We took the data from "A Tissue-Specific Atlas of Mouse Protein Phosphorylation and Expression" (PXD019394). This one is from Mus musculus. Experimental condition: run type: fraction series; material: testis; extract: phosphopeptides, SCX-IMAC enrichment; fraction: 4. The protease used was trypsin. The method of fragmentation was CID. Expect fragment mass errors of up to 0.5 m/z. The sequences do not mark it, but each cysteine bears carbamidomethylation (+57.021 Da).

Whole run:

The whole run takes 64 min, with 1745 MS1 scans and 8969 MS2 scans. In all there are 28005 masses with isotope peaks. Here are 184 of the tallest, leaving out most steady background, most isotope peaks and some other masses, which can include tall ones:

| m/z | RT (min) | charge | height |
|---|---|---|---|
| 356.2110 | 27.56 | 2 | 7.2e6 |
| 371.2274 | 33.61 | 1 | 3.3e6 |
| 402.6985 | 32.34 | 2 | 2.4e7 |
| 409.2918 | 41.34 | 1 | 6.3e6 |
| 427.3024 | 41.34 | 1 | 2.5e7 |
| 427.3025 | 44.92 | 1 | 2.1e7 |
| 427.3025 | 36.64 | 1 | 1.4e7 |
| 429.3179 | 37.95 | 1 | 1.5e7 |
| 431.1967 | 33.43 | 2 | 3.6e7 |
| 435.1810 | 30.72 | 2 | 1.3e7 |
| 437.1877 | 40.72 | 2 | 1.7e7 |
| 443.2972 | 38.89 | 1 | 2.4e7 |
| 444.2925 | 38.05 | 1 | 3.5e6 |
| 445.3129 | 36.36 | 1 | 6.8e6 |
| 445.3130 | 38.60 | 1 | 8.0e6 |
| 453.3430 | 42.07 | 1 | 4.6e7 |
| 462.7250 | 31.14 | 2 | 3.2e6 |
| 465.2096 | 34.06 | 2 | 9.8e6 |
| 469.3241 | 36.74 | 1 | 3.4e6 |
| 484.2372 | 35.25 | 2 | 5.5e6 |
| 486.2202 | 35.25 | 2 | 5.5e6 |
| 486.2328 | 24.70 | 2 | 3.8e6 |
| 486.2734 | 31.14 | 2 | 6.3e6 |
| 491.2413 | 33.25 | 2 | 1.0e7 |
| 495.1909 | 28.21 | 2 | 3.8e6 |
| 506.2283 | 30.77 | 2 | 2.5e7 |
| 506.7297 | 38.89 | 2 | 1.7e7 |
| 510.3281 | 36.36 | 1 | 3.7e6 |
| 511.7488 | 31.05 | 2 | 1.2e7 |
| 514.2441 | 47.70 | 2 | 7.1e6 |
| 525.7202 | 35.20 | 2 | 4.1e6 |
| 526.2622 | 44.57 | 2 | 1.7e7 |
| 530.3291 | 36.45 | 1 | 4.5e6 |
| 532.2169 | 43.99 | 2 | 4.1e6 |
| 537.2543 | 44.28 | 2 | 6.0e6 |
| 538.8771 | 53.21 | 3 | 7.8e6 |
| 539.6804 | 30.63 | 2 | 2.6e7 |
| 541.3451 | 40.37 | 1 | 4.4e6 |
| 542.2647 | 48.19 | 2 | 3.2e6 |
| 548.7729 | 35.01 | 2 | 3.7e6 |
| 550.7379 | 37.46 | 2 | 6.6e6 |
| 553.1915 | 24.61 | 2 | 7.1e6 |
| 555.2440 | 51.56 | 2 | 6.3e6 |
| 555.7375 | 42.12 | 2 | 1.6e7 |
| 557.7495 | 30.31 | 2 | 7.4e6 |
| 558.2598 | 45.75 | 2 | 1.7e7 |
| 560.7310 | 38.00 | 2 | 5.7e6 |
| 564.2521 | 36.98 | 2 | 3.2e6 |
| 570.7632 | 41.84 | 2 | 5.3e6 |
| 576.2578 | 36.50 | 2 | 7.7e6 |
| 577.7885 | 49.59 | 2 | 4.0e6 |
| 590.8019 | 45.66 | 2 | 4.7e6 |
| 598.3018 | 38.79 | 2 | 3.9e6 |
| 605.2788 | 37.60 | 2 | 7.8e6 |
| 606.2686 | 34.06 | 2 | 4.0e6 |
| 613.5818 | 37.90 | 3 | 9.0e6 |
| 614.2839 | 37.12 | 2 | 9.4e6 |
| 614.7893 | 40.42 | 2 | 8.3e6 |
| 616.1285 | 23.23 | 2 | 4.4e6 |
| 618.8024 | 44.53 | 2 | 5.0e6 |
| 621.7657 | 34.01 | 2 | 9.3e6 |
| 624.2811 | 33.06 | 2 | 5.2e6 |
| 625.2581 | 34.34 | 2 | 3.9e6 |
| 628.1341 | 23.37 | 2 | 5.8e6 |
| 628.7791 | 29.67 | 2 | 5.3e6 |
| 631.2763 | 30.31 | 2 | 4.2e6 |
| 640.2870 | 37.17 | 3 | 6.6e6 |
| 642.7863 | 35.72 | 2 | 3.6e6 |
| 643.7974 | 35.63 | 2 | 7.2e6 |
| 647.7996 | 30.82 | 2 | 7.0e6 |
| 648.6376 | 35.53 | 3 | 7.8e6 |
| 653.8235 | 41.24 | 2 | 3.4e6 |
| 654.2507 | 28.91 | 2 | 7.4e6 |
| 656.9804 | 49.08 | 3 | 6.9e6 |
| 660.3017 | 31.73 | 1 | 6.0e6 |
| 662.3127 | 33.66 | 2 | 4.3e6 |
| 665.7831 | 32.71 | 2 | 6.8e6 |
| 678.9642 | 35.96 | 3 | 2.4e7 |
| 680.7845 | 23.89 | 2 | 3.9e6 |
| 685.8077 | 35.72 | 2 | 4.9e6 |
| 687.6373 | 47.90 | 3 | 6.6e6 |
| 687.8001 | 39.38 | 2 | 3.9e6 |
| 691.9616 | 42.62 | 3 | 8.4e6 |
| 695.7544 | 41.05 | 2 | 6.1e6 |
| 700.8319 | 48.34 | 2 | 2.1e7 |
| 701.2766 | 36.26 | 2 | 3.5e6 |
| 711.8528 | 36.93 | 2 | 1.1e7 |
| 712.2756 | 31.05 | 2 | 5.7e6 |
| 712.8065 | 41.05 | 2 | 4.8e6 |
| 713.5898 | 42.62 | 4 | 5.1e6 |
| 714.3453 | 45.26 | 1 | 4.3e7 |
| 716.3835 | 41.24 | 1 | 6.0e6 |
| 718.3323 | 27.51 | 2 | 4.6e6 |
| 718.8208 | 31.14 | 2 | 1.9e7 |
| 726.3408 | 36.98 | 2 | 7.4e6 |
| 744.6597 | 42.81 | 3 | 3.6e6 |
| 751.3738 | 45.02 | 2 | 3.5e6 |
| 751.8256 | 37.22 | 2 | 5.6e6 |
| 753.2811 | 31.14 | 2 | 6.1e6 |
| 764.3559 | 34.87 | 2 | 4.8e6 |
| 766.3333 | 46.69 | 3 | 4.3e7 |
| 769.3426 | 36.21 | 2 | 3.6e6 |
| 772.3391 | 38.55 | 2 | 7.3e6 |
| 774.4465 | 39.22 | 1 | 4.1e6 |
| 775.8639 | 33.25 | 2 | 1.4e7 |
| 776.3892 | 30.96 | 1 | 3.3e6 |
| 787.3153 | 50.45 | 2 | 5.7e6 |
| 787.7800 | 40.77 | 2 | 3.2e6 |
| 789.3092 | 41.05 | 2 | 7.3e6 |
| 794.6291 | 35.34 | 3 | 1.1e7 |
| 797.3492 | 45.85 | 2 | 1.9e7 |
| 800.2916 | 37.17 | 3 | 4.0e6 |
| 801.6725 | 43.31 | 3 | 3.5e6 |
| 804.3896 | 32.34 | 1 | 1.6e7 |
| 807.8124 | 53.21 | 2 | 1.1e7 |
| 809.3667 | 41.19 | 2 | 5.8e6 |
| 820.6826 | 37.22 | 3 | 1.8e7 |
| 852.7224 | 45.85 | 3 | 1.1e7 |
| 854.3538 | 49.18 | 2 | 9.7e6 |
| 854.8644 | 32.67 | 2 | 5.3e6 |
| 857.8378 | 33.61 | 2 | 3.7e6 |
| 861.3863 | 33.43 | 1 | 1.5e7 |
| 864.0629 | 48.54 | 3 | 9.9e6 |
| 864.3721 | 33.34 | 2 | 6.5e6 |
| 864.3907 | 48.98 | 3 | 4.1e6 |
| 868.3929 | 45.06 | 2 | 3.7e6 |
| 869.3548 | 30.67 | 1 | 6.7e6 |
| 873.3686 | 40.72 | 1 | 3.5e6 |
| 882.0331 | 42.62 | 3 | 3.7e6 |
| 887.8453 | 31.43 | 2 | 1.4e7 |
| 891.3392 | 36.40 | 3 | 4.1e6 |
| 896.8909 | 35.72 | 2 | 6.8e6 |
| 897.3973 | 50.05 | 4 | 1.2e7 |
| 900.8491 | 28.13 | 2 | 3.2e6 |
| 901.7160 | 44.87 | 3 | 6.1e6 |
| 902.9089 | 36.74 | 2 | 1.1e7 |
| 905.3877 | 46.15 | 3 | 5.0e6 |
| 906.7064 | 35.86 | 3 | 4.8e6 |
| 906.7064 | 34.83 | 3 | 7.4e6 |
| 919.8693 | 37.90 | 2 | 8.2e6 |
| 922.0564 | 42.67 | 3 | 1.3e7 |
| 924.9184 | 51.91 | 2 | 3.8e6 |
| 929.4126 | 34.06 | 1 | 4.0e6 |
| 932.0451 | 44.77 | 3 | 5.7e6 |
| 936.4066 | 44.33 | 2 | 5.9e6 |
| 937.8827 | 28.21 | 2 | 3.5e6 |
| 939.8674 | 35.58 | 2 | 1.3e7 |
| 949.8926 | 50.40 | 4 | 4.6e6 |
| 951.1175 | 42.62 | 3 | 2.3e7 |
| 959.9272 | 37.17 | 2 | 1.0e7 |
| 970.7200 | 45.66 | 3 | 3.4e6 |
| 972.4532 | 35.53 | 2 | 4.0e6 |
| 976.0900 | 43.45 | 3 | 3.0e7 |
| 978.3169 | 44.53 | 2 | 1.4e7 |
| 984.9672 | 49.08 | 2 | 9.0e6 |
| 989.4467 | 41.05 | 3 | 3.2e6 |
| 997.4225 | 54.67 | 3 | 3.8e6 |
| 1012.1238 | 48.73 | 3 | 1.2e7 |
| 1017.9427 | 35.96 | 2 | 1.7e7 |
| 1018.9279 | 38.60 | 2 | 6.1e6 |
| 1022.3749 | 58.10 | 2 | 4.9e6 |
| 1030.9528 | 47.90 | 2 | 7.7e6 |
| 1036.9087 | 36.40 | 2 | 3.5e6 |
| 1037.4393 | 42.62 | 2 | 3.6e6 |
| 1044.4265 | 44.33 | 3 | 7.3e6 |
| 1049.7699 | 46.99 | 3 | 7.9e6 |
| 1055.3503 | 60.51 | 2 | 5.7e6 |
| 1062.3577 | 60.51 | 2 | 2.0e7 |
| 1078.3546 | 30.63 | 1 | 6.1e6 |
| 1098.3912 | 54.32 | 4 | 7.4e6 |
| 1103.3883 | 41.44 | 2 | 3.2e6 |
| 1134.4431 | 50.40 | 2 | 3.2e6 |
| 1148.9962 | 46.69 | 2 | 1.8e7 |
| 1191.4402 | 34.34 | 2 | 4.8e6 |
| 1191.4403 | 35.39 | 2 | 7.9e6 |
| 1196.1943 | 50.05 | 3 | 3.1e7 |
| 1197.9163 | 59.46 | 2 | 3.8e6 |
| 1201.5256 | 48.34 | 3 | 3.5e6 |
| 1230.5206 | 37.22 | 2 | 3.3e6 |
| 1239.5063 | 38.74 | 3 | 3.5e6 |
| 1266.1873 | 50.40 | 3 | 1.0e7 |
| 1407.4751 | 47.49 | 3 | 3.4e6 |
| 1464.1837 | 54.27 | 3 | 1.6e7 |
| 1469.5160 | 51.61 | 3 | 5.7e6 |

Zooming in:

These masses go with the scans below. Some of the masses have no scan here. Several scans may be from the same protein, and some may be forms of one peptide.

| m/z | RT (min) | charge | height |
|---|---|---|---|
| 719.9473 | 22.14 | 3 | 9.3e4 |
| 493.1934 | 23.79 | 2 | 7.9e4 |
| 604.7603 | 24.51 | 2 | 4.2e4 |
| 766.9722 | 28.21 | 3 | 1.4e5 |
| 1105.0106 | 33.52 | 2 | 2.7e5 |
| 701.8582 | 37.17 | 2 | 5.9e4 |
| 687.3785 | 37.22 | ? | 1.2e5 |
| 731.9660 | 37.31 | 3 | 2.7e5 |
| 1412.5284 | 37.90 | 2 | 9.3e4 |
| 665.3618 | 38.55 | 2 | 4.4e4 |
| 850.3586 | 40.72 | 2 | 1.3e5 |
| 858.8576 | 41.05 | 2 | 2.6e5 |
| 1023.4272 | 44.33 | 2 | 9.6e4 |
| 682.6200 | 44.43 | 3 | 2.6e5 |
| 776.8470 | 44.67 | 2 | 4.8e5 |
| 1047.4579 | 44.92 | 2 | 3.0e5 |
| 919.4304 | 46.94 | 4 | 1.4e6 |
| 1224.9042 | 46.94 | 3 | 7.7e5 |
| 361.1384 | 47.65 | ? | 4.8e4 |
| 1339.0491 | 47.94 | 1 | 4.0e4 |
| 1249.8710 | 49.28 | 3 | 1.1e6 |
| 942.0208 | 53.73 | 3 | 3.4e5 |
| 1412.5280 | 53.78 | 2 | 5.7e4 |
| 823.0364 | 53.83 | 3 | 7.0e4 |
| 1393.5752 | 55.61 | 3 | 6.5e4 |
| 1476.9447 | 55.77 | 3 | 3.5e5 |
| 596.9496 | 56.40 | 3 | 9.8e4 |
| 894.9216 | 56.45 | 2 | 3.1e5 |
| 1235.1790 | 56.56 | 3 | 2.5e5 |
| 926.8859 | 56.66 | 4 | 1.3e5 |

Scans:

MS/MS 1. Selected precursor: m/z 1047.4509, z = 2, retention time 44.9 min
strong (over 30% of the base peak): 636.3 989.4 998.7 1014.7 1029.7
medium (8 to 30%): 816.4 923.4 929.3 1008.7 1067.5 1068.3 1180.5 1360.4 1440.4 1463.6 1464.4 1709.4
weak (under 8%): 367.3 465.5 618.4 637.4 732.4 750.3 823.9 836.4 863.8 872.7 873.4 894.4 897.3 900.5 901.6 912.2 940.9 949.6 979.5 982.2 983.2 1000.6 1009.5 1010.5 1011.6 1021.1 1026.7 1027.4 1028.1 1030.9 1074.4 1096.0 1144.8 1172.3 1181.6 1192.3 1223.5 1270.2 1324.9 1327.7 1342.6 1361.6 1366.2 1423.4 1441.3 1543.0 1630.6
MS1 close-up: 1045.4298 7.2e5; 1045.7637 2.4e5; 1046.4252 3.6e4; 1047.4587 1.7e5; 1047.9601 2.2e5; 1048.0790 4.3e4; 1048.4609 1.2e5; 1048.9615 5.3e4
Rank 1: SFDNS[Phospho]PGELGSSSLPTAGYK [80%]; or S[Phospho]FDNSPGELGSSSLPTAGYK [10%]
Annotated peaks (top candidate):
367.3	y3
618.4	y6-H2O
636.3	y6
637.4	y6 iso1
823.9	y17-H3PO4++
836.4	y8
872.7	y17++
897.3	b8-NH3
923.4	y9
929.3	b9-H3PO4
998.7	precursor-H3PO4++
1010.5	y10
1011.6	y10 iso1
1027.4	b9
1067.5	y11
1068.3	y11 iso1
1180.5	y12
1181.6	y12 iso1
1360.4	b14-H3PO4
1440.4	b14-H2O
1441.3	b14-H2O iso1
1463.6	y15
1630.6	y16

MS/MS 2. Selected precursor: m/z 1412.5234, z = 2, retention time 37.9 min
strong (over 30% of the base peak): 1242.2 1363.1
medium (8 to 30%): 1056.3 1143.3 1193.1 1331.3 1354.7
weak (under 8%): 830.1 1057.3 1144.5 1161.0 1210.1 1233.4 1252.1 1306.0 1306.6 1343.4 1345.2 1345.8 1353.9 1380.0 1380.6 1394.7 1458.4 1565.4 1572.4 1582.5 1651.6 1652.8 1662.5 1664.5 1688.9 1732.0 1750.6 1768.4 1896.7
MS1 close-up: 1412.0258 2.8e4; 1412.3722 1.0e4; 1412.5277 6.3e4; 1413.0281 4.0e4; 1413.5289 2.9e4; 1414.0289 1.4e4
Rank 1: GGPEPPAS[Phospho]SEM[Oxidation]DDNSLSPEACYECK as its M+1 isotope [40%]; or GGPEPPASS[Phospho]EM[Oxidation]DDNSLSPEACYECK as its M+1 isotope [40%]
Annotated peaks (top candidate):
830.1	y6
1056.3	y8
1057.3	y8 iso1
1143.3	y9
1144.5	y9 iso1
1193.1	y20++ or y21-H3PO4++
1242.2	y21++
1343.4	y11
1354.7	y23++
1363.1	precursor-H3PO4++
1572.4	y13
1582.5	b16-H3PO4
1662.5	b16-H2O

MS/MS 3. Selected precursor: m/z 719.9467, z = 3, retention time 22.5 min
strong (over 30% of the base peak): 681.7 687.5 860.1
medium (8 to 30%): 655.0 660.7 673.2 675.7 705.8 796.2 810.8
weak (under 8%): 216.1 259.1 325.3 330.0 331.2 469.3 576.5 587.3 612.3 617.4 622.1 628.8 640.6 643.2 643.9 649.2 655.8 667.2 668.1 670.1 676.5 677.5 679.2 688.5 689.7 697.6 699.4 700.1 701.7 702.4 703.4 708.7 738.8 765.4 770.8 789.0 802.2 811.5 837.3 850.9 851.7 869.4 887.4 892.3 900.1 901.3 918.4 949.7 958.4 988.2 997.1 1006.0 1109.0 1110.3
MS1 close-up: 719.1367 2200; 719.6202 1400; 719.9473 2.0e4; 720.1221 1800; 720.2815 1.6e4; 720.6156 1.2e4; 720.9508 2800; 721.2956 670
Rank 1: unassigned

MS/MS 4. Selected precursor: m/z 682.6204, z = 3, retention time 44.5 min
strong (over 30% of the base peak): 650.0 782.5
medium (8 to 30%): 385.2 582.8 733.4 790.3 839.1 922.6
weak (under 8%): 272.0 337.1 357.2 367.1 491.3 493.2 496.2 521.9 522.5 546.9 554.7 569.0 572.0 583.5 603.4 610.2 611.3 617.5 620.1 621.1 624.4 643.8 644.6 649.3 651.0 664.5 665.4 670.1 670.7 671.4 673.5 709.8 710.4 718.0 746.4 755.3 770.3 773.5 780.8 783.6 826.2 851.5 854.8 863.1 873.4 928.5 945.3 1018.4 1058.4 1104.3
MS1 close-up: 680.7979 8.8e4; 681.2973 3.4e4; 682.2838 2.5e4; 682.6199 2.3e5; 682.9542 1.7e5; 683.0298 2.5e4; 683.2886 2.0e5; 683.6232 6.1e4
Rank 1: SDS[Phospho]LPQVEELEKDGS[Phospho]PR [85%]; or S[Phospho]DSLPQVEELEKDGS[Phospho]PR [15%]
Annotated peaks (top candidate):
385.2	b4-H3PO4
491.3	y8++
496.2	y4
582.8	y15-H3PO4+++
610.2	b6-H3PO4
650.0	precursor-H3PO4+++
733.4	y13-H3PO4++
770.3	y7-H3PO4
773.5	y13-H2O++
782.5	y13++
790.3	b7-NH3 or y14-H3PO4++
839.1	y14++ or b15-H3PO4++
873.4	y15-H3PO4++
922.6	y15++

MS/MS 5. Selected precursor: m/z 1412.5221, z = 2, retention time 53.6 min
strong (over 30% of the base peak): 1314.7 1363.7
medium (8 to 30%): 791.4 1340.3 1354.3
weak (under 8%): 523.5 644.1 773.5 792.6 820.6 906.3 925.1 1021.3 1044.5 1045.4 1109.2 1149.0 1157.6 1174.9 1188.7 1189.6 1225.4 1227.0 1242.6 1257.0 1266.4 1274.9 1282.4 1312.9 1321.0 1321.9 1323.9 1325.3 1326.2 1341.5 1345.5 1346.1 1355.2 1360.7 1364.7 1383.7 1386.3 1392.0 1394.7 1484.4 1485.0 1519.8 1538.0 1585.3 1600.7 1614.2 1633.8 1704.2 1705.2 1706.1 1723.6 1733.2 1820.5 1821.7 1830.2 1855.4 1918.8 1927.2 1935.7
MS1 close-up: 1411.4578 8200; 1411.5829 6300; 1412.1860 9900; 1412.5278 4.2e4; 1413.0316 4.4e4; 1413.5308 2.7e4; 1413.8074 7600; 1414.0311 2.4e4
Rank 1: LLWKPSGDFT[Phospho]DS[Phospho]ES[Phospho]DDFEEPGGR [55%]; or LLWKPS[Phospho]GDFTDS[Phospho]ES[Phospho]DDFEEPGGR [40%]
Annotated peaks (top candidate):
644.1	y6
791.4	y7
906.3	y8
1021.3	y9
1044.5	b9
1045.4	b9 iso1
1225.4	b10
1242.6	b11-H3PO4
1340.3	b11
1341.5	b11 iso1
1363.7	precursor-H3PO4++
1386.3	y12-H3PO4
1484.4	y12
1820.5	b15-H3PO4
1935.7	b16-H3PO4

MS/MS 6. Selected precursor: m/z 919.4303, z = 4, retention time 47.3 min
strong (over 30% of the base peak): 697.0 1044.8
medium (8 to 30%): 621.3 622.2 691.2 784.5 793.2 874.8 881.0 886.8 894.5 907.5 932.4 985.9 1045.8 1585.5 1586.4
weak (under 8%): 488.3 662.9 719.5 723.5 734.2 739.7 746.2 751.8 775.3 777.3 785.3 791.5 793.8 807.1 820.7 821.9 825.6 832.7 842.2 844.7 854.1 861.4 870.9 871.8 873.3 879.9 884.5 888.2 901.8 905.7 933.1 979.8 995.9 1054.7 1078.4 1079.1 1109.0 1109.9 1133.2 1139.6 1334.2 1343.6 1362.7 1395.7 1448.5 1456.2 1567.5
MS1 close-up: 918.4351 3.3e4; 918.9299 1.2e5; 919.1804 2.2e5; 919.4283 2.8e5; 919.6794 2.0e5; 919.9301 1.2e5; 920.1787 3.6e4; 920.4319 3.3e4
Rank 1: TAS[Phospho]T[Phospho]PTPPQTGGSLEPQPNGESPQVAVIIRPDDR as its M+2 isotope [15%]; or TAST[Phospho]PT[Phospho]PPQTGGSLEPQPNGESPQVAVIIRPDDR as its M+2 isotope [15%]; or TAST[Phospho]PTPPQTGGS[Phospho]LEPQPNGESPQVAVIIRPDDR as its M+2 isotope [10%]; or TAST[Phospho]PT[Phospho]PPQTGGSLEPQPN[Deamidated]GESPQVAVIIRPDDR as its M+1 isotope [10%]
Annotated peaks (top candidate):
621.3	b6-H3PO4
691.2	a6 or y19-NH3+++
697.0	y19+++
793.2	b15++ or b16-H3PO4++
884.5	y7
894.5	precursor-H3PO4++++
932.4	y17++
985.9	y28+++
995.9	y18++
1044.8	y19++
1054.7	y9
1109.0	y20++
1343.6	b13
1585.5	b15

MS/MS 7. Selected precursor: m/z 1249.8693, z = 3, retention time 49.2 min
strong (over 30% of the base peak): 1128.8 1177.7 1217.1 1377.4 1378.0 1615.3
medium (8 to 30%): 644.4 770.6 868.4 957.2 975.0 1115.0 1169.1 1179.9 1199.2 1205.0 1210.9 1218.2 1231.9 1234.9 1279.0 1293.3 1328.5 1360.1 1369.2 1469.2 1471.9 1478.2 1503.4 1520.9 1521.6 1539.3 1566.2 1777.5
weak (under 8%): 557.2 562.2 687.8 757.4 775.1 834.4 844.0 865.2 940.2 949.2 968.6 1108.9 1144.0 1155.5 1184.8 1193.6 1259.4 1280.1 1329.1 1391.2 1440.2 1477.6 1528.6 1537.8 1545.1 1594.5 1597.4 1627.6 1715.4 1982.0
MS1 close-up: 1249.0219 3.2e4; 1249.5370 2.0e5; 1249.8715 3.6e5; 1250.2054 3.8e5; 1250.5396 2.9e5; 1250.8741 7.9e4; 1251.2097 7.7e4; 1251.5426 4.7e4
Rank 1: ESTSLGMSSLPTSDGFDHPAPSGQS[Phospho]PEVGS[Phospho]PTSLAR as its M+1 isotope [70%]; or ESTSLGMSSLPTSDGFDHPAPS[Phospho]GQSPEVGS[Phospho]PTSLAR as its M+1 isotope [15%]
Annotated peaks (top candidate):
557.2	b6-H2O
644.4	y6
770.6	y8-H3PO4
868.4	y8
1115.0	y32+++
1128.8	y22-H3PO4++
1144.0	y33+++
1177.7	y22++
1193.6	y11
1217.1	precursor-H3PO4+++
1234.9	y23++
1279.0	y24++
1377.4	y26++
1391.2	b28-H3PO4++
1440.2	b28++
1477.6	y28++
1503.4	b30-H3PO4++
1521.6	y29++
1528.6	y14-NH3
1537.8	y30-H3PO4++
1566.2	y31-H3PO4++
1615.3	y31++
1715.4	y33++

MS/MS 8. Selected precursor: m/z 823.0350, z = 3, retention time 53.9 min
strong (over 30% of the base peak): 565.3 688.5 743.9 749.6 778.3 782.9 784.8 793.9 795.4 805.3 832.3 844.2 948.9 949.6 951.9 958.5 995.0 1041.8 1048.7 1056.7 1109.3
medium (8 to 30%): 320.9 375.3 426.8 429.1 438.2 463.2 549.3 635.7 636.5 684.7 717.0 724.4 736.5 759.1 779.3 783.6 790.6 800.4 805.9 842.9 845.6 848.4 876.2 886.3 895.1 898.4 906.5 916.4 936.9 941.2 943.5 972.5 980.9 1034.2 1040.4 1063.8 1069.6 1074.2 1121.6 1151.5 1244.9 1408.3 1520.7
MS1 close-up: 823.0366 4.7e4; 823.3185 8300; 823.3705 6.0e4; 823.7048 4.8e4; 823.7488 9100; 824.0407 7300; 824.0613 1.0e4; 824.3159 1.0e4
Rank 1: SSS[Phospho]PIPLT[Phospho]PSKDGSAVFAGFEGR [25%]; or SSS[Phospho]PIPLTPSKDGS[Phospho]AVFAGFEGR [15%]; or SSS[Phospho]PIPLTPS[Phospho]KDGSAVFAGFEGR [10%]; or S[Phospho]SSPIPLT[Phospho]PSKDGSAVFAGFEGR [5%]
Annotated peaks (top candidate):
549.3	y11++
565.3	y5
783.6	y7
790.6	precursor-H3PO4+++
842.9	b16++
916.4	b17++
951.9	b18++
958.5	y18++
980.9	b19++
1040.4	b9 or y10
1063.8	y20++
1069.6	b21-H3PO4++

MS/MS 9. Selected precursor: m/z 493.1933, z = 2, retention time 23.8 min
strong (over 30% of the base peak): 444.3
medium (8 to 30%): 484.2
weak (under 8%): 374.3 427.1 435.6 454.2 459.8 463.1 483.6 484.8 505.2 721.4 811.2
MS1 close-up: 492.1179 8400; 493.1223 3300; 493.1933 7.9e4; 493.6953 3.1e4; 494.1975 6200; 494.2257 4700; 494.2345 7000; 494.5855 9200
Rank 1: S[Phospho]PSEMAQR [98%]
Annotated peaks:
374.3	y3
444.3	precursor-H3PO4++
463.1	b4-H2O
484.2	precursor-H2O++
721.4	y6

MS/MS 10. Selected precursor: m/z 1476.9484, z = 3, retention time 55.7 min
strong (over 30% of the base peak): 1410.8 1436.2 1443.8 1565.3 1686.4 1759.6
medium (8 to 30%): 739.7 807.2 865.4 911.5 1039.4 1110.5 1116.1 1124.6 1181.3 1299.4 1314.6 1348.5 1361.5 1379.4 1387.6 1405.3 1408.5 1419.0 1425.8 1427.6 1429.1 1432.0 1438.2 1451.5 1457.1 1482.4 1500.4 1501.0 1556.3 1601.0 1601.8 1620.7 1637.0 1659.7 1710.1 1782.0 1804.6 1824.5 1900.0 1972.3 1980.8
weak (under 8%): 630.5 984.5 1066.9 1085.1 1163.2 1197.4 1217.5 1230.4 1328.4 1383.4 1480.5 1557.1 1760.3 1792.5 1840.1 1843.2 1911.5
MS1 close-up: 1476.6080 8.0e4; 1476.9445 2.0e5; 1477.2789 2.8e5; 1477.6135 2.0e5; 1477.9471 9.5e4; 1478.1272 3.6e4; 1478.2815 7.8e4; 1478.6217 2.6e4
Rank 1: TS[Phospho]ESS[Phospho]EEFLEEEPEQGVIDFEDESGDKDAQPALETQPR as its M+1 isotope [30%]; or TS[Phospho]ES[Phospho]SEEFLEEEPEQGVIDFEDESGDKDAQPALETQPR as its M+1 isotope [25%]; or TSES[Phospho]S[Phospho]EEFLEEEPEQGVIDFEDESGDKDAQPALETQPR as its M+1 isotope [25%]; or T[Phospho]SESS[Phospho]EEFLEEEPEQGVIDFEDESGDKDAQPALETQPR as its M+1 isotope [5%]
Annotated peaks (top candidate):
630.5	y5
807.2	y15++
911.5	y8
1039.4	y9
1066.9	y19++
1110.5	y10
1124.6	y20++ or y30+++
1181.3	y21++
1230.4	y22++
1299.4	b10
1387.6	y25++ or y36+++
1408.5	b23++
1432.0	b25-H3PO4++
1436.2	y26++
1443.8	precursor-H3PO4+++
1480.5	b25++
1501.0	y27++
1556.3	y28-H2O++ or b13-H3PO4
1565.3	y28++
1620.7	y29-H2O++
1659.7	b28++
1686.4	y30++
1710.1	b30-H3PO4++
1760.3	y31++
1824.5	y32++
1843.2	b32++
1900.0	b33++
1911.5	b15
1972.3	y34++

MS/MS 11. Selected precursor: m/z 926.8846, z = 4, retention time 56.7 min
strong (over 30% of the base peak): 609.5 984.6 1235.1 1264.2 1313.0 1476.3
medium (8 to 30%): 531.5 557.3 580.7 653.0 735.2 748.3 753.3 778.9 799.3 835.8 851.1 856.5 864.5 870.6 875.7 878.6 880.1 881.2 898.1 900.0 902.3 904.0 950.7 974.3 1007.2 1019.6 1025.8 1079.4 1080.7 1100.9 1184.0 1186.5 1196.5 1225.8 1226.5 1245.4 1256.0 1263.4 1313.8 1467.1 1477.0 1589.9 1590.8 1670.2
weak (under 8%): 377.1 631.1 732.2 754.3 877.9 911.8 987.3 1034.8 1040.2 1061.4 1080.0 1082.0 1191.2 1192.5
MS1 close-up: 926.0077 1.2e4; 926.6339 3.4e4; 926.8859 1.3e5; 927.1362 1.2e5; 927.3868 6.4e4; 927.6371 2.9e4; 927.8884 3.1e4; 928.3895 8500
Rank 1: SAFKLDS[Phospho]DS[Phospho]DEEDAQFFSMASGVPQTPAPEPSR as its M+1 isotope [30%]; or S[Phospho]AFKLDS[Phospho]DSDEEDAQFFSMASGVPQTPAPEPSR as its M+1 isotope [25%]; or S[Phospho]AFKLDSDS[Phospho]DEEDAQFFSMASGVPQTPAPEPSR as its M+1 isotope [20%]; or SAFKLDSDS[Phospho]DEEDAQFFS[Phospho]MASGVPQTPAPEPSR as its M+1 isotope [5%]
Annotated peaks (top candidate):
377.1	y7++
753.3	y7
835.8	b14++
851.1	b15-H3PO4++
880.1	y17++
900.0	b15++
902.3	precursor-H3PO4++++
1061.4	y10-H2O
1079.4	y10
1186.5	b21-H3PO4++
1235.1	b21++
1263.4	b22++
1264.2	b23-H3PO4++
1313.0	b23++
1467.1	b26-H2O++
1476.3	b26++

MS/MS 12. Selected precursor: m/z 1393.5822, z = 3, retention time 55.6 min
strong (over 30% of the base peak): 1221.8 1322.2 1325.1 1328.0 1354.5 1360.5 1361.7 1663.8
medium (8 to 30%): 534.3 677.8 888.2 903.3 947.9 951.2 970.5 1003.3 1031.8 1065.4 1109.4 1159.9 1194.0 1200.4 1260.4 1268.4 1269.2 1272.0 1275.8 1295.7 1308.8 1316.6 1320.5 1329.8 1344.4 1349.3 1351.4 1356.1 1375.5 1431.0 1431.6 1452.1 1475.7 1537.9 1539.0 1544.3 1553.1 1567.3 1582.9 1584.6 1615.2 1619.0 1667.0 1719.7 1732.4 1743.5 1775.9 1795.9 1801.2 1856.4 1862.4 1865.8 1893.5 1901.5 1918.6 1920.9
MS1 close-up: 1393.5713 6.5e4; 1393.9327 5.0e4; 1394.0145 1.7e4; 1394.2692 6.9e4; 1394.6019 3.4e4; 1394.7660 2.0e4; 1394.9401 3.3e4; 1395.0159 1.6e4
Rank 1: S[Phospho]LNFQEDDDTSRETFAS[Phospho]DTNEALASLDEAQEGPGETK as its M+1 isotope [20%]; or S[Phospho]LNFQEDDDTS[Phospho]RETFASDTNEALASLDEAQEGPGETK as its M+1 isotope [10%]; or S[Phospho]LNFQEDDDTSRET[Phospho]FASDTNEALASLDEAQEGPGETK as its M+1 isotope [5%]; or S[Phospho]LNFQEDDDTSRETFASDT[Phospho]NEALASLDEAQEGPGETK as its M+1 isotope [5%]
Annotated peaks (top candidate):
1221.8	y23-H2O++
1268.4	b22-H3PO4++
1325.1	b23-H3PO4++
1431.6	y14
1567.3	b27++
1582.9	b28-H3PO4++
1667.0	b29++
1795.9	b31++
1865.8	b15
1901.5	b34++

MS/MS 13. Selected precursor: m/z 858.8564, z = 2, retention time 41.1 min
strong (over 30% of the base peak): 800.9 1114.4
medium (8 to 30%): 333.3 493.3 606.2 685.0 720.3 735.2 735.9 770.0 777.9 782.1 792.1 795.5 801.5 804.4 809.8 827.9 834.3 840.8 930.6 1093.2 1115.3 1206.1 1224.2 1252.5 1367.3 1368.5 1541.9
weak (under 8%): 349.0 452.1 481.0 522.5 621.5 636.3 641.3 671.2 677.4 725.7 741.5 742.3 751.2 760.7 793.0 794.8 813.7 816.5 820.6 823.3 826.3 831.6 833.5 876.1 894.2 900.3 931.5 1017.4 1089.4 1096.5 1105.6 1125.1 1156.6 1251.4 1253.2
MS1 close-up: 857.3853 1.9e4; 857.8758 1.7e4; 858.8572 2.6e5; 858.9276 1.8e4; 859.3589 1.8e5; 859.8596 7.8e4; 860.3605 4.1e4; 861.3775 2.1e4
Rank 1: SCTSS[Phospho]PSPLNLCSAR [90%]
Annotated peaks:
333.3	y3
349.0	b3
493.3	y4
606.2	y5
641.3	y11++
685.0	y12++
720.3	y6
735.2	y13++
809.8	precursor-H3PO4++
833.5	y7
930.6	y8
931.5	y8 iso1
1017.4	y9
1093.2	b10-H2O
1096.5	y10-H2O
1114.4	y10
1115.3	y10 iso1
1224.2	b11
1367.3	b12-NH3

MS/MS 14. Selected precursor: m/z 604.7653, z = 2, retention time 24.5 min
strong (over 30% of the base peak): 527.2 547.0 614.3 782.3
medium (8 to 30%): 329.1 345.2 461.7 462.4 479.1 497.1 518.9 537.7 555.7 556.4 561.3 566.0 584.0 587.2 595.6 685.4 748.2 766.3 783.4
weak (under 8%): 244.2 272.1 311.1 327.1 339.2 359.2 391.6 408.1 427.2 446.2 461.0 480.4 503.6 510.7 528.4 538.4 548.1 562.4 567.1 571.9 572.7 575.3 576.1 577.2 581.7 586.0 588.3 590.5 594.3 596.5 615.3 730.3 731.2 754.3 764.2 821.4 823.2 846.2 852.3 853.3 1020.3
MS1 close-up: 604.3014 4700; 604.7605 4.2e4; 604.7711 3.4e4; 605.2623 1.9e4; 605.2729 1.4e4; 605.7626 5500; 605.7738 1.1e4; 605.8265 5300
Rank 1: TSS[Phospho]APASPASPR [80%]; or TS[Phospho]SAPASPASPR [5%]
Annotated peaks (top candidate):
272.1	y2
329.1	b4-H3PO4
359.2	y3
461.7	y10-H3PO4++
497.1	b6-H3PO4
527.2	y5
528.4	y5 iso1
555.7	precursor-H3PO4++
595.6	precursor-H2O++
614.3	y6
615.3	y6 iso1
685.4	y7
782.3	y8
783.4	y8 iso1
853.3	y9

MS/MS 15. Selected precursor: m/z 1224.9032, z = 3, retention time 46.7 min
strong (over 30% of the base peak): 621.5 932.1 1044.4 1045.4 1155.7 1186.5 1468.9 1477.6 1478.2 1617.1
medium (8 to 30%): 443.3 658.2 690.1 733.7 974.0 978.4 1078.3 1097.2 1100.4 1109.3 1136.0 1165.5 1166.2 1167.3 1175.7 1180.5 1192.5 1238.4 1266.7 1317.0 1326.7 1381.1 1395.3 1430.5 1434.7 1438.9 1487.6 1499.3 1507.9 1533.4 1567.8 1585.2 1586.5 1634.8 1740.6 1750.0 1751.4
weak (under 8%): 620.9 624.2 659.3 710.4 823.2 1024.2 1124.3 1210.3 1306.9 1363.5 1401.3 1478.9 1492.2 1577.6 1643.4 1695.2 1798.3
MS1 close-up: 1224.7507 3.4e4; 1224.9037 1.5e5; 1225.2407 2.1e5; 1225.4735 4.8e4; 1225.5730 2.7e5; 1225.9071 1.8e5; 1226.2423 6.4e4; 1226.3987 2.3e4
Rank 1: TAST[Phospho]PT[Phospho]PPQTGGSLEPQPNGESPQVAVIIRPDDR [30%]; or TAS[Phospho]TPT[Phospho]PPQTGGSLEPQPNGESPQVAVIIRPDDR [15%]; or T[Phospho]ASTPT[Phospho]PPQTGGSLEPQPNGESPQVAVIIRPDDR [10%]; or TAS[Phospho]T[Phospho]PTPPQTGGSLEPQPNGESPQVAVIIRPDDR [10%]
Annotated peaks (top candidate):
658.2	y5
690.1	y12++
733.7	y13++ or y20-H2O+++
932.1	y17++
1044.4	y19++ or b10-H3PO4
1078.3	y30+++
1109.3	y20++
1124.3	b10-H2O
1165.5	y21++
1192.5	precursor-H3PO4+++
1238.4	b12-H2O
1317.0	y25++
1381.1	y26++
1395.3	b27++
1468.9	y28-H2O++
1478.2	y28++
1487.6	b15-H3PO4
1499.3	b29-H2O++
1586.5	b30++
1617.1	y30++
1634.8	b31++ or y15-NH3
1643.4	b32-H3PO4++
1750.0	b33++

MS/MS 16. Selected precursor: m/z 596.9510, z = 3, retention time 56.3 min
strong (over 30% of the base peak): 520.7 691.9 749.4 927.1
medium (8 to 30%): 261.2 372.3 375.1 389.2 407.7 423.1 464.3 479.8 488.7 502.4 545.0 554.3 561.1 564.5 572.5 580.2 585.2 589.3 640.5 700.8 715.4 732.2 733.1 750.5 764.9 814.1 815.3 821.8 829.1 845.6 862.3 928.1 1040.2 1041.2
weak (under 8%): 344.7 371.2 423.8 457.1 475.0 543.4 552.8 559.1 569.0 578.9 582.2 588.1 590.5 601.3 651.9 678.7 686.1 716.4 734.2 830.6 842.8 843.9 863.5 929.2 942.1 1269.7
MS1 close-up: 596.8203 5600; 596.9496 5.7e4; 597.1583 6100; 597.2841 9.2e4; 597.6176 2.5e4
Rank 1: NQS[Phospho]YLQLLCSLQNK [98%]
Annotated peaks:
261.2	y2
371.2	y3-H2O
375.1	y6++
389.2	y3
407.7	b6++
464.3	b7++
475.0	b4-H3PO4
488.7	y8++
502.4	y4
520.7	b8++
543.4	y9-H2O++
564.5	precursor-H3PO4+++
588.1	b5-H3PO4
589.3	y5
590.5	y5 iso1
651.9	b11-H3PO4++
686.1	b5
691.9	b11-H2O++
700.8	b11++
732.2	y6-NH3
733.1	y6-NH3 iso1
749.4	y6
750.5	y6 iso1
764.9	b12++ or y12-H2O++
814.1	b6
815.3	b6 iso1
821.8	b13++
862.3	y7
863.5	y7 iso1
927.1	b7
928.1	b7 iso1

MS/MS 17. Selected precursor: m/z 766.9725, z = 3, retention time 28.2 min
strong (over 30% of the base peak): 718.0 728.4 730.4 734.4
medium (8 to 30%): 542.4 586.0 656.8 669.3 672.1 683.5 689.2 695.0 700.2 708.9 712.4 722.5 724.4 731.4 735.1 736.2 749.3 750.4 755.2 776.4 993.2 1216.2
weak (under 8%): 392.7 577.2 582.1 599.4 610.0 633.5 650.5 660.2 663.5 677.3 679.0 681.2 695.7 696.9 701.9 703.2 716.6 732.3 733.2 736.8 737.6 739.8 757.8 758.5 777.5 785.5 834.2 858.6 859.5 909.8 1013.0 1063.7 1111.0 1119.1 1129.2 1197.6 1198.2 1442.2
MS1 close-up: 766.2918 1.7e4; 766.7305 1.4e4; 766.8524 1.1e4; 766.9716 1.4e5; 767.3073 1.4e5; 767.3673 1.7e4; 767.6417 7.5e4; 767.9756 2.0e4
Rank 1: SEPS[Phospho]DHS[Phospho]TQSPQQPSNGSLR [25%]; or S[Phospho]EPSDHS[Phospho]TQSPQQPSNGSLR [20%]; or SEPS[Phospho]DHST[Phospho]QSPQQPSNGSLR [15%]; or S[Phospho]EPSDHSTQS[Phospho]PQQPSNGSLR [10%]
Annotated peaks (top candidate):
542.4	y10++
586.0	y11++
633.5	y6
672.1	b12-H3PO4++
689.2	y18-H2O+++
695.0	y18+++
700.2	y13++
712.4	y7-H2O or b12-H2O++
730.4	y7
731.4	y7 iso1
734.4	precursor-H3PO4+++
735.1	y14-H3PO4++
776.4	b13-H2O++
858.6	y8
909.8	y16++
993.2	y18-H3PO4++ or y17++
1129.2	b9
1216.2	b10

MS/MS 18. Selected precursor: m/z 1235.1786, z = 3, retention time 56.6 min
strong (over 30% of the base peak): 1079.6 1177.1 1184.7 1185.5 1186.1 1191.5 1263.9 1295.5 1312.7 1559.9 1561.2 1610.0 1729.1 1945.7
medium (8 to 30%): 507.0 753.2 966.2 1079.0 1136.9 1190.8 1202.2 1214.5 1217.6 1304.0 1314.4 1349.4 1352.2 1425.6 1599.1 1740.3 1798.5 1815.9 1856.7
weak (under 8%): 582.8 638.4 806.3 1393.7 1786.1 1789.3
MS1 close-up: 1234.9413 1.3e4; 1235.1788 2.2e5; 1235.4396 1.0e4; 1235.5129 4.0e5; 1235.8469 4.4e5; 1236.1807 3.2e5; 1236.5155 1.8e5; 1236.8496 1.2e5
Rank 1: S[Phospho]AFKLDSDS[Phospho]DEEDAQFFSMASGVPQTPAPEPSR [25%]; or S[Phospho]AFKLDS[Phospho]DSDEEDAQFFSMASGVPQTPAPEPSR [25%]; or SAFKLDS[Phospho]DS[Phospho]DEEDAQFFSMASGVPQTPAPEPSR [15%]; or S[Phospho]AFKLDSDSDEEDAQFFS[Phospho]MASGVPQTPAPEPSR [5%]
Annotated peaks (top candidate):
507.0	b9-H3PO4++
638.4	y6-H2O
753.2	y7
806.3	y16++
1079.6	y10
1186.1	b21-H3PO4++
1191.5	b20++
1214.5	b22-H3PO4++
1217.6	y12-H2O
1263.9	b23-H3PO4++ or b22++
1304.0	b23-H2O++
1312.7	b24-H3PO4++ or b23++
1393.7	y14
1425.6	b25++
1559.9	b28++ or b29-H3PO4++
1798.5	b15
1945.7	b16

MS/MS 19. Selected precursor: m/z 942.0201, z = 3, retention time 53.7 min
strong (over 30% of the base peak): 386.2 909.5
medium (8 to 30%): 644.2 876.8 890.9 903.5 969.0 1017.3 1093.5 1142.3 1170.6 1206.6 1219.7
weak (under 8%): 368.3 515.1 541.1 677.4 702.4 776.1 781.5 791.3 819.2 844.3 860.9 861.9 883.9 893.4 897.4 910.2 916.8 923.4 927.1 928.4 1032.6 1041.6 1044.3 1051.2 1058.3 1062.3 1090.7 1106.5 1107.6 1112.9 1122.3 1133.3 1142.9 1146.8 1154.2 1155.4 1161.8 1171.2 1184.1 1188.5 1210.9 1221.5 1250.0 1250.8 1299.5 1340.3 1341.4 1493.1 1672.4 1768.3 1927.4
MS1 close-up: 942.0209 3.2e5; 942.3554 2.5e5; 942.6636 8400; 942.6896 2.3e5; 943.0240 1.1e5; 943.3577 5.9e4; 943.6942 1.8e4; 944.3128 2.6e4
Rank 1: LLWKPSGDFT[Phospho]DS[Phospho]ES[Phospho]DDFEEPGGR [80%]; or LLWKPS[Phospho]GDFTDS[Phospho]ES[Phospho]DDFEEPGGR [10%]; or LLWKPS[Phospho]GDFT[Phospho]DSES[Phospho]DDFEEPGGR [5%]
Annotated peaks (top candidate):
386.2	y4
515.1	y5
541.1	b4
644.2	y6
791.3	y7
890.9	y14++
893.4	b14-H2O++
897.4	b8
909.5	precursor-H3PO4+++
1017.3	b16++
1093.5	y19-H3PO4++
1106.5	b18-H3PO4++
1142.3	y19++
1155.4	b18++
1170.6	y10-H2O or b19-H3PO4++
1188.5	y10
1206.6	y20++
1210.9	b19-H2O++
1219.7	b20-H3PO4++ or b19++
1927.4	y15

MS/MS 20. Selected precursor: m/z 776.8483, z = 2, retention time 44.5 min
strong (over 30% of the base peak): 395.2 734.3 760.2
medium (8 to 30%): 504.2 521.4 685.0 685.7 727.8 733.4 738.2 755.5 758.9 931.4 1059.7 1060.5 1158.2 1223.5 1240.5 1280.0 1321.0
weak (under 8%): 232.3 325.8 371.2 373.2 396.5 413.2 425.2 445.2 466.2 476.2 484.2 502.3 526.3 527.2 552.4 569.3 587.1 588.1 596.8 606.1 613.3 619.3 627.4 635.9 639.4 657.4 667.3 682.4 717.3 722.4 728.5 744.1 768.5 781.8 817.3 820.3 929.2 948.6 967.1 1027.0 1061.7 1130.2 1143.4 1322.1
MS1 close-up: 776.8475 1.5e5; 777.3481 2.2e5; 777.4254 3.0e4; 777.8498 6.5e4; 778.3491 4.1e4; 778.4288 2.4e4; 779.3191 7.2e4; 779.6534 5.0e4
Rank 1: ALQYEQT[Phospho]LMYGR [99%]
Annotated peaks:
232.3	y2
395.2	y3
476.2	b4
526.3	y4
587.1	b5-H2O
635.9	y10-H3PO4++
639.4	y5
685.0	y10++
722.4	y6-H3PO4
727.8	precursor-H3PO4++
733.4	b6
820.3	y6
931.4	y7-NH3
948.6	y7
1223.5	b10-H3PO4 or y9-NH3
1240.5	y9

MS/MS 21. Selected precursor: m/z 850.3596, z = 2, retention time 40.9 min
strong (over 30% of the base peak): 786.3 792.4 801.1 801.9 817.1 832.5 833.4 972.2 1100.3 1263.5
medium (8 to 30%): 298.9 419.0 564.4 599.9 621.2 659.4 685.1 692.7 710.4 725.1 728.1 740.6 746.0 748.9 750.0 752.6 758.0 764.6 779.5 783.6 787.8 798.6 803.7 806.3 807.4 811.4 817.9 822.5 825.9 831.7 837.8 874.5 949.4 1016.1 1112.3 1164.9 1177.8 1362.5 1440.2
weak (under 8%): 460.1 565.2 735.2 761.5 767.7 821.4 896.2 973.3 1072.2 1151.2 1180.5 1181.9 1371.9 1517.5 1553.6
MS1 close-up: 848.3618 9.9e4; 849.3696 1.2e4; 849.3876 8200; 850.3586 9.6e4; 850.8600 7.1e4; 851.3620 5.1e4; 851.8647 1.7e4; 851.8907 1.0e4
Rank 1: YSSVYGASVS[Phospho]DEDLK [95%]
Annotated peaks:
419.0	b4-H2O
599.9	b5
725.1	y13++
728.1	b7
786.3	y6
801.1	precursor-H3PO4++
874.5	y8-H3PO4
896.2	b9-H2O
972.2	y8
973.3	y8 iso1
1100.3	y10
1263.5	y11
1362.5	y12
1440.2	b13
1553.6	b14

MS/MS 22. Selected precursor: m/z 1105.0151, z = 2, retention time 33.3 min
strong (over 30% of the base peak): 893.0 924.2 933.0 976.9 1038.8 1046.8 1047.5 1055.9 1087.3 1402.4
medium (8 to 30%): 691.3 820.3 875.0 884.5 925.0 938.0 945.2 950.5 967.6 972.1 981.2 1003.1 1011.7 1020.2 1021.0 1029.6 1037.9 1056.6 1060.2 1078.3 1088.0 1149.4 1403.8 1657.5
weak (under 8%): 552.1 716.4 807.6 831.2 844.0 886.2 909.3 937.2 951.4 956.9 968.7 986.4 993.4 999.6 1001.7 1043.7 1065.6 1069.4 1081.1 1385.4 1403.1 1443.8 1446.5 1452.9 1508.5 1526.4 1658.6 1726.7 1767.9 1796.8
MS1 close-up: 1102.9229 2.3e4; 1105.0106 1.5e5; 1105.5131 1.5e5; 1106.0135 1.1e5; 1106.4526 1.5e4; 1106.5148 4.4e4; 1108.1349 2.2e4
Rank 1: not identified

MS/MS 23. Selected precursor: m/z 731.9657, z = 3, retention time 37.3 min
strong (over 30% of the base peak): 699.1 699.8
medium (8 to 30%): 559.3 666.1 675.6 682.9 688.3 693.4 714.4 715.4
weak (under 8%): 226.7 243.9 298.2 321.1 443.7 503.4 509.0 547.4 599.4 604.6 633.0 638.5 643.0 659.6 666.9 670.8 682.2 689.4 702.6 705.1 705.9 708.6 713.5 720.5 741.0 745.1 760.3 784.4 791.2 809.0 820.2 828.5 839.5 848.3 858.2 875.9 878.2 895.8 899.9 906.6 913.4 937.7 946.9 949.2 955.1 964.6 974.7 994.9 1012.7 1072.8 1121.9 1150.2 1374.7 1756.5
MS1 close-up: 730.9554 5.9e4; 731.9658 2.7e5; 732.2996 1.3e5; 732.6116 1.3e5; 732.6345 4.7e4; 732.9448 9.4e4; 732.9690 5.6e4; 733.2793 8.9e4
Rank 1: APEAAVS[Phospho]DDGKS[Phospho]DDELLSSK [65%]; or APEAAVS[Phospho]DDGKSDDELLS[Phospho]SK [15%]; or APEAAVS[Phospho]DDGKSDDELLSS[Phospho]K [15%]
Annotated peaks (top candidate):
298.2	b3
321.1	y3
638.5	y12-H3PO4++
688.3	b7-H2O
689.4	b7-H2O iso1
693.4	b13-H2O++
699.1	precursor-H3PO4+++
708.6	y19+++
745.1	y13++
791.2	y7
878.2	y15++
899.9	y17-H3PO4++
906.6	y8
913.4	y16++
949.2	y17++
964.6	y18-H3PO4++

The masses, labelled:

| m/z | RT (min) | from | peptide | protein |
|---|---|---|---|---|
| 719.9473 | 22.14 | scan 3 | unknown | - |
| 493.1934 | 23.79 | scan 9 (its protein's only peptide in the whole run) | S[Phospho]PSEMAQR | Pask (rests on one peptide) |
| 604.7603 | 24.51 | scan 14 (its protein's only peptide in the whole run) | TSS[Phospho]APASPASPR (site uncertain) | Sh2b3 (rests on one peptide) |
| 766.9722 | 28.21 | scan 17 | SEPS[Phospho]DHS[Phospho]TQSPQQPSNGSLR (only a guess) | Tjp1, if the peptide is right |
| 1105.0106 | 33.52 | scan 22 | unknown | - |
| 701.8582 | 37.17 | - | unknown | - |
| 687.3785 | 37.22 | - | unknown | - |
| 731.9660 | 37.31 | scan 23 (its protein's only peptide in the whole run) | APEAAVS[Phospho]DDGKS[Phospho]DDELLSSK (site uncertain) | Nav1 (rests on one peptide) |
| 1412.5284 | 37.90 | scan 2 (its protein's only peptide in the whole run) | GGPEPPAS[Phospho]SEM[Oxidation]DDNSLSPEACYECK as its M+1 isotope (only a guess) | Fbn1, if the peptide is right (rests on one peptide) |
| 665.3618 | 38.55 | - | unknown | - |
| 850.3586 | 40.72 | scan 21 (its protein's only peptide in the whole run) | YSSVYGASVS[Phospho]DEDLK | Chchd3 (rests on one peptide) |
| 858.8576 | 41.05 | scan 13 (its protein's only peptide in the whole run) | SCTSS[Phospho]PSPLNLCSAR | Zeb1 (rests on one peptide) |
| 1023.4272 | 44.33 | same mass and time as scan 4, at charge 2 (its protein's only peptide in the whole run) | SDS[Phospho]LPQVEELEKDGS[Phospho]PR (site uncertain) | Ssh1 (rests on one peptide) |
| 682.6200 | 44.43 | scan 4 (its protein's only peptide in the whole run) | SDS[Phospho]LPQVEELEKDGS[Phospho]PR (site uncertain) | Ssh1 (rests on one peptide) |
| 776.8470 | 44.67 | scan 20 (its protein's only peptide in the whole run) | ALQYEQT[Phospho]LMYGR | Clcn2 (rests on one peptide) |
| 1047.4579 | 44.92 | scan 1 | SFDNS[Phospho]PGELGSSSLPTAGYK (site uncertain) | Mllt10 |
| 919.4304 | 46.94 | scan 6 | TAS[Phospho]T[Phospho]PTPPQTGGSLEPQPNGESPQVAVIIRPDDR as its M+2 isotope (only a guess) | Eif4g1, if the peptide is right |
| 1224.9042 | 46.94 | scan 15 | TAST[Phospho]PT[Phospho]PPQTGGSLEPQPNGESPQVAVIIRPDDR (only a guess) | Eif4g1, if the peptide is right |
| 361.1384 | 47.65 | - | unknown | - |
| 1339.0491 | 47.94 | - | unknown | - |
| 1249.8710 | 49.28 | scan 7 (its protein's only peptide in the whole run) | ESTSLGMSSLPTSDGFDHPAPSGQS[Phospho]PEVGS[Phospho]PTSLAR as its M+1 isotope (site uncertain) | Ddi2 (rests on one peptide) |
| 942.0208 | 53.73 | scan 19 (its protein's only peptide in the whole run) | LLWKPSGDFT[Phospho]DS[Phospho]ES[Phospho]DDFEEPGGR (site uncertain) | Gpat2 (rests on one peptide) |
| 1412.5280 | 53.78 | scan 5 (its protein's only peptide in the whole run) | LLWKPSGDFT[Phospho]DS[Phospho]ES[Phospho]DDFEEPGGR (site uncertain) | Gpat2 (rests on one peptide) |
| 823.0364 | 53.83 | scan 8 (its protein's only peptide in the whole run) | SSS[Phospho]PIPLT[Phospho]PSKDGSAVFAGFEGR (only a guess) | Msl3, if the peptide is right (rests on one peptide) |
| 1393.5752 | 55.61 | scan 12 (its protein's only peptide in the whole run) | S[Phospho]LNFQEDDDTSRETFAS[Phospho]DTNEALASLDEAQEGPGETK as its M+1 isotope (only a guess) | Phax, if the peptide is right (rests on one peptide) |
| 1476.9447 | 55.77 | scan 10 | TS[Phospho]ESS[Phospho]EEFLEEEPEQGVIDFEDESGDKDAQPALETQPR as its M+1 isotope (site uncertain) | Fam169a |
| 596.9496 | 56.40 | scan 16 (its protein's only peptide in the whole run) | NQS[Phospho]YLQLLCSLQNK | Zwint (rests on one peptide) |
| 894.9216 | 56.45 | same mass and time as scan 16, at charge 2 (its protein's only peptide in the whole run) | NQS[Phospho]YLQLLCSLQNK | Zwint (rests on one peptide) |
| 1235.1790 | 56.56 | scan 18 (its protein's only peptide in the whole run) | S[Phospho]AFKLDSDS[Phospho]DEEDAQFFSMASGVPQTPAPEPSR (only a guess) | Atg2a, if the peptide is right (rests on one peptide) |
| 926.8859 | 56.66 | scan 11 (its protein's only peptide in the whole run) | SAFKLDS[Phospho]DS[Phospho]DEEDAQFFSMASGVPQTPAPEPSR as its M+1 isotope (only a guess) | Atg2a, if the peptide is right (rests on one peptide) |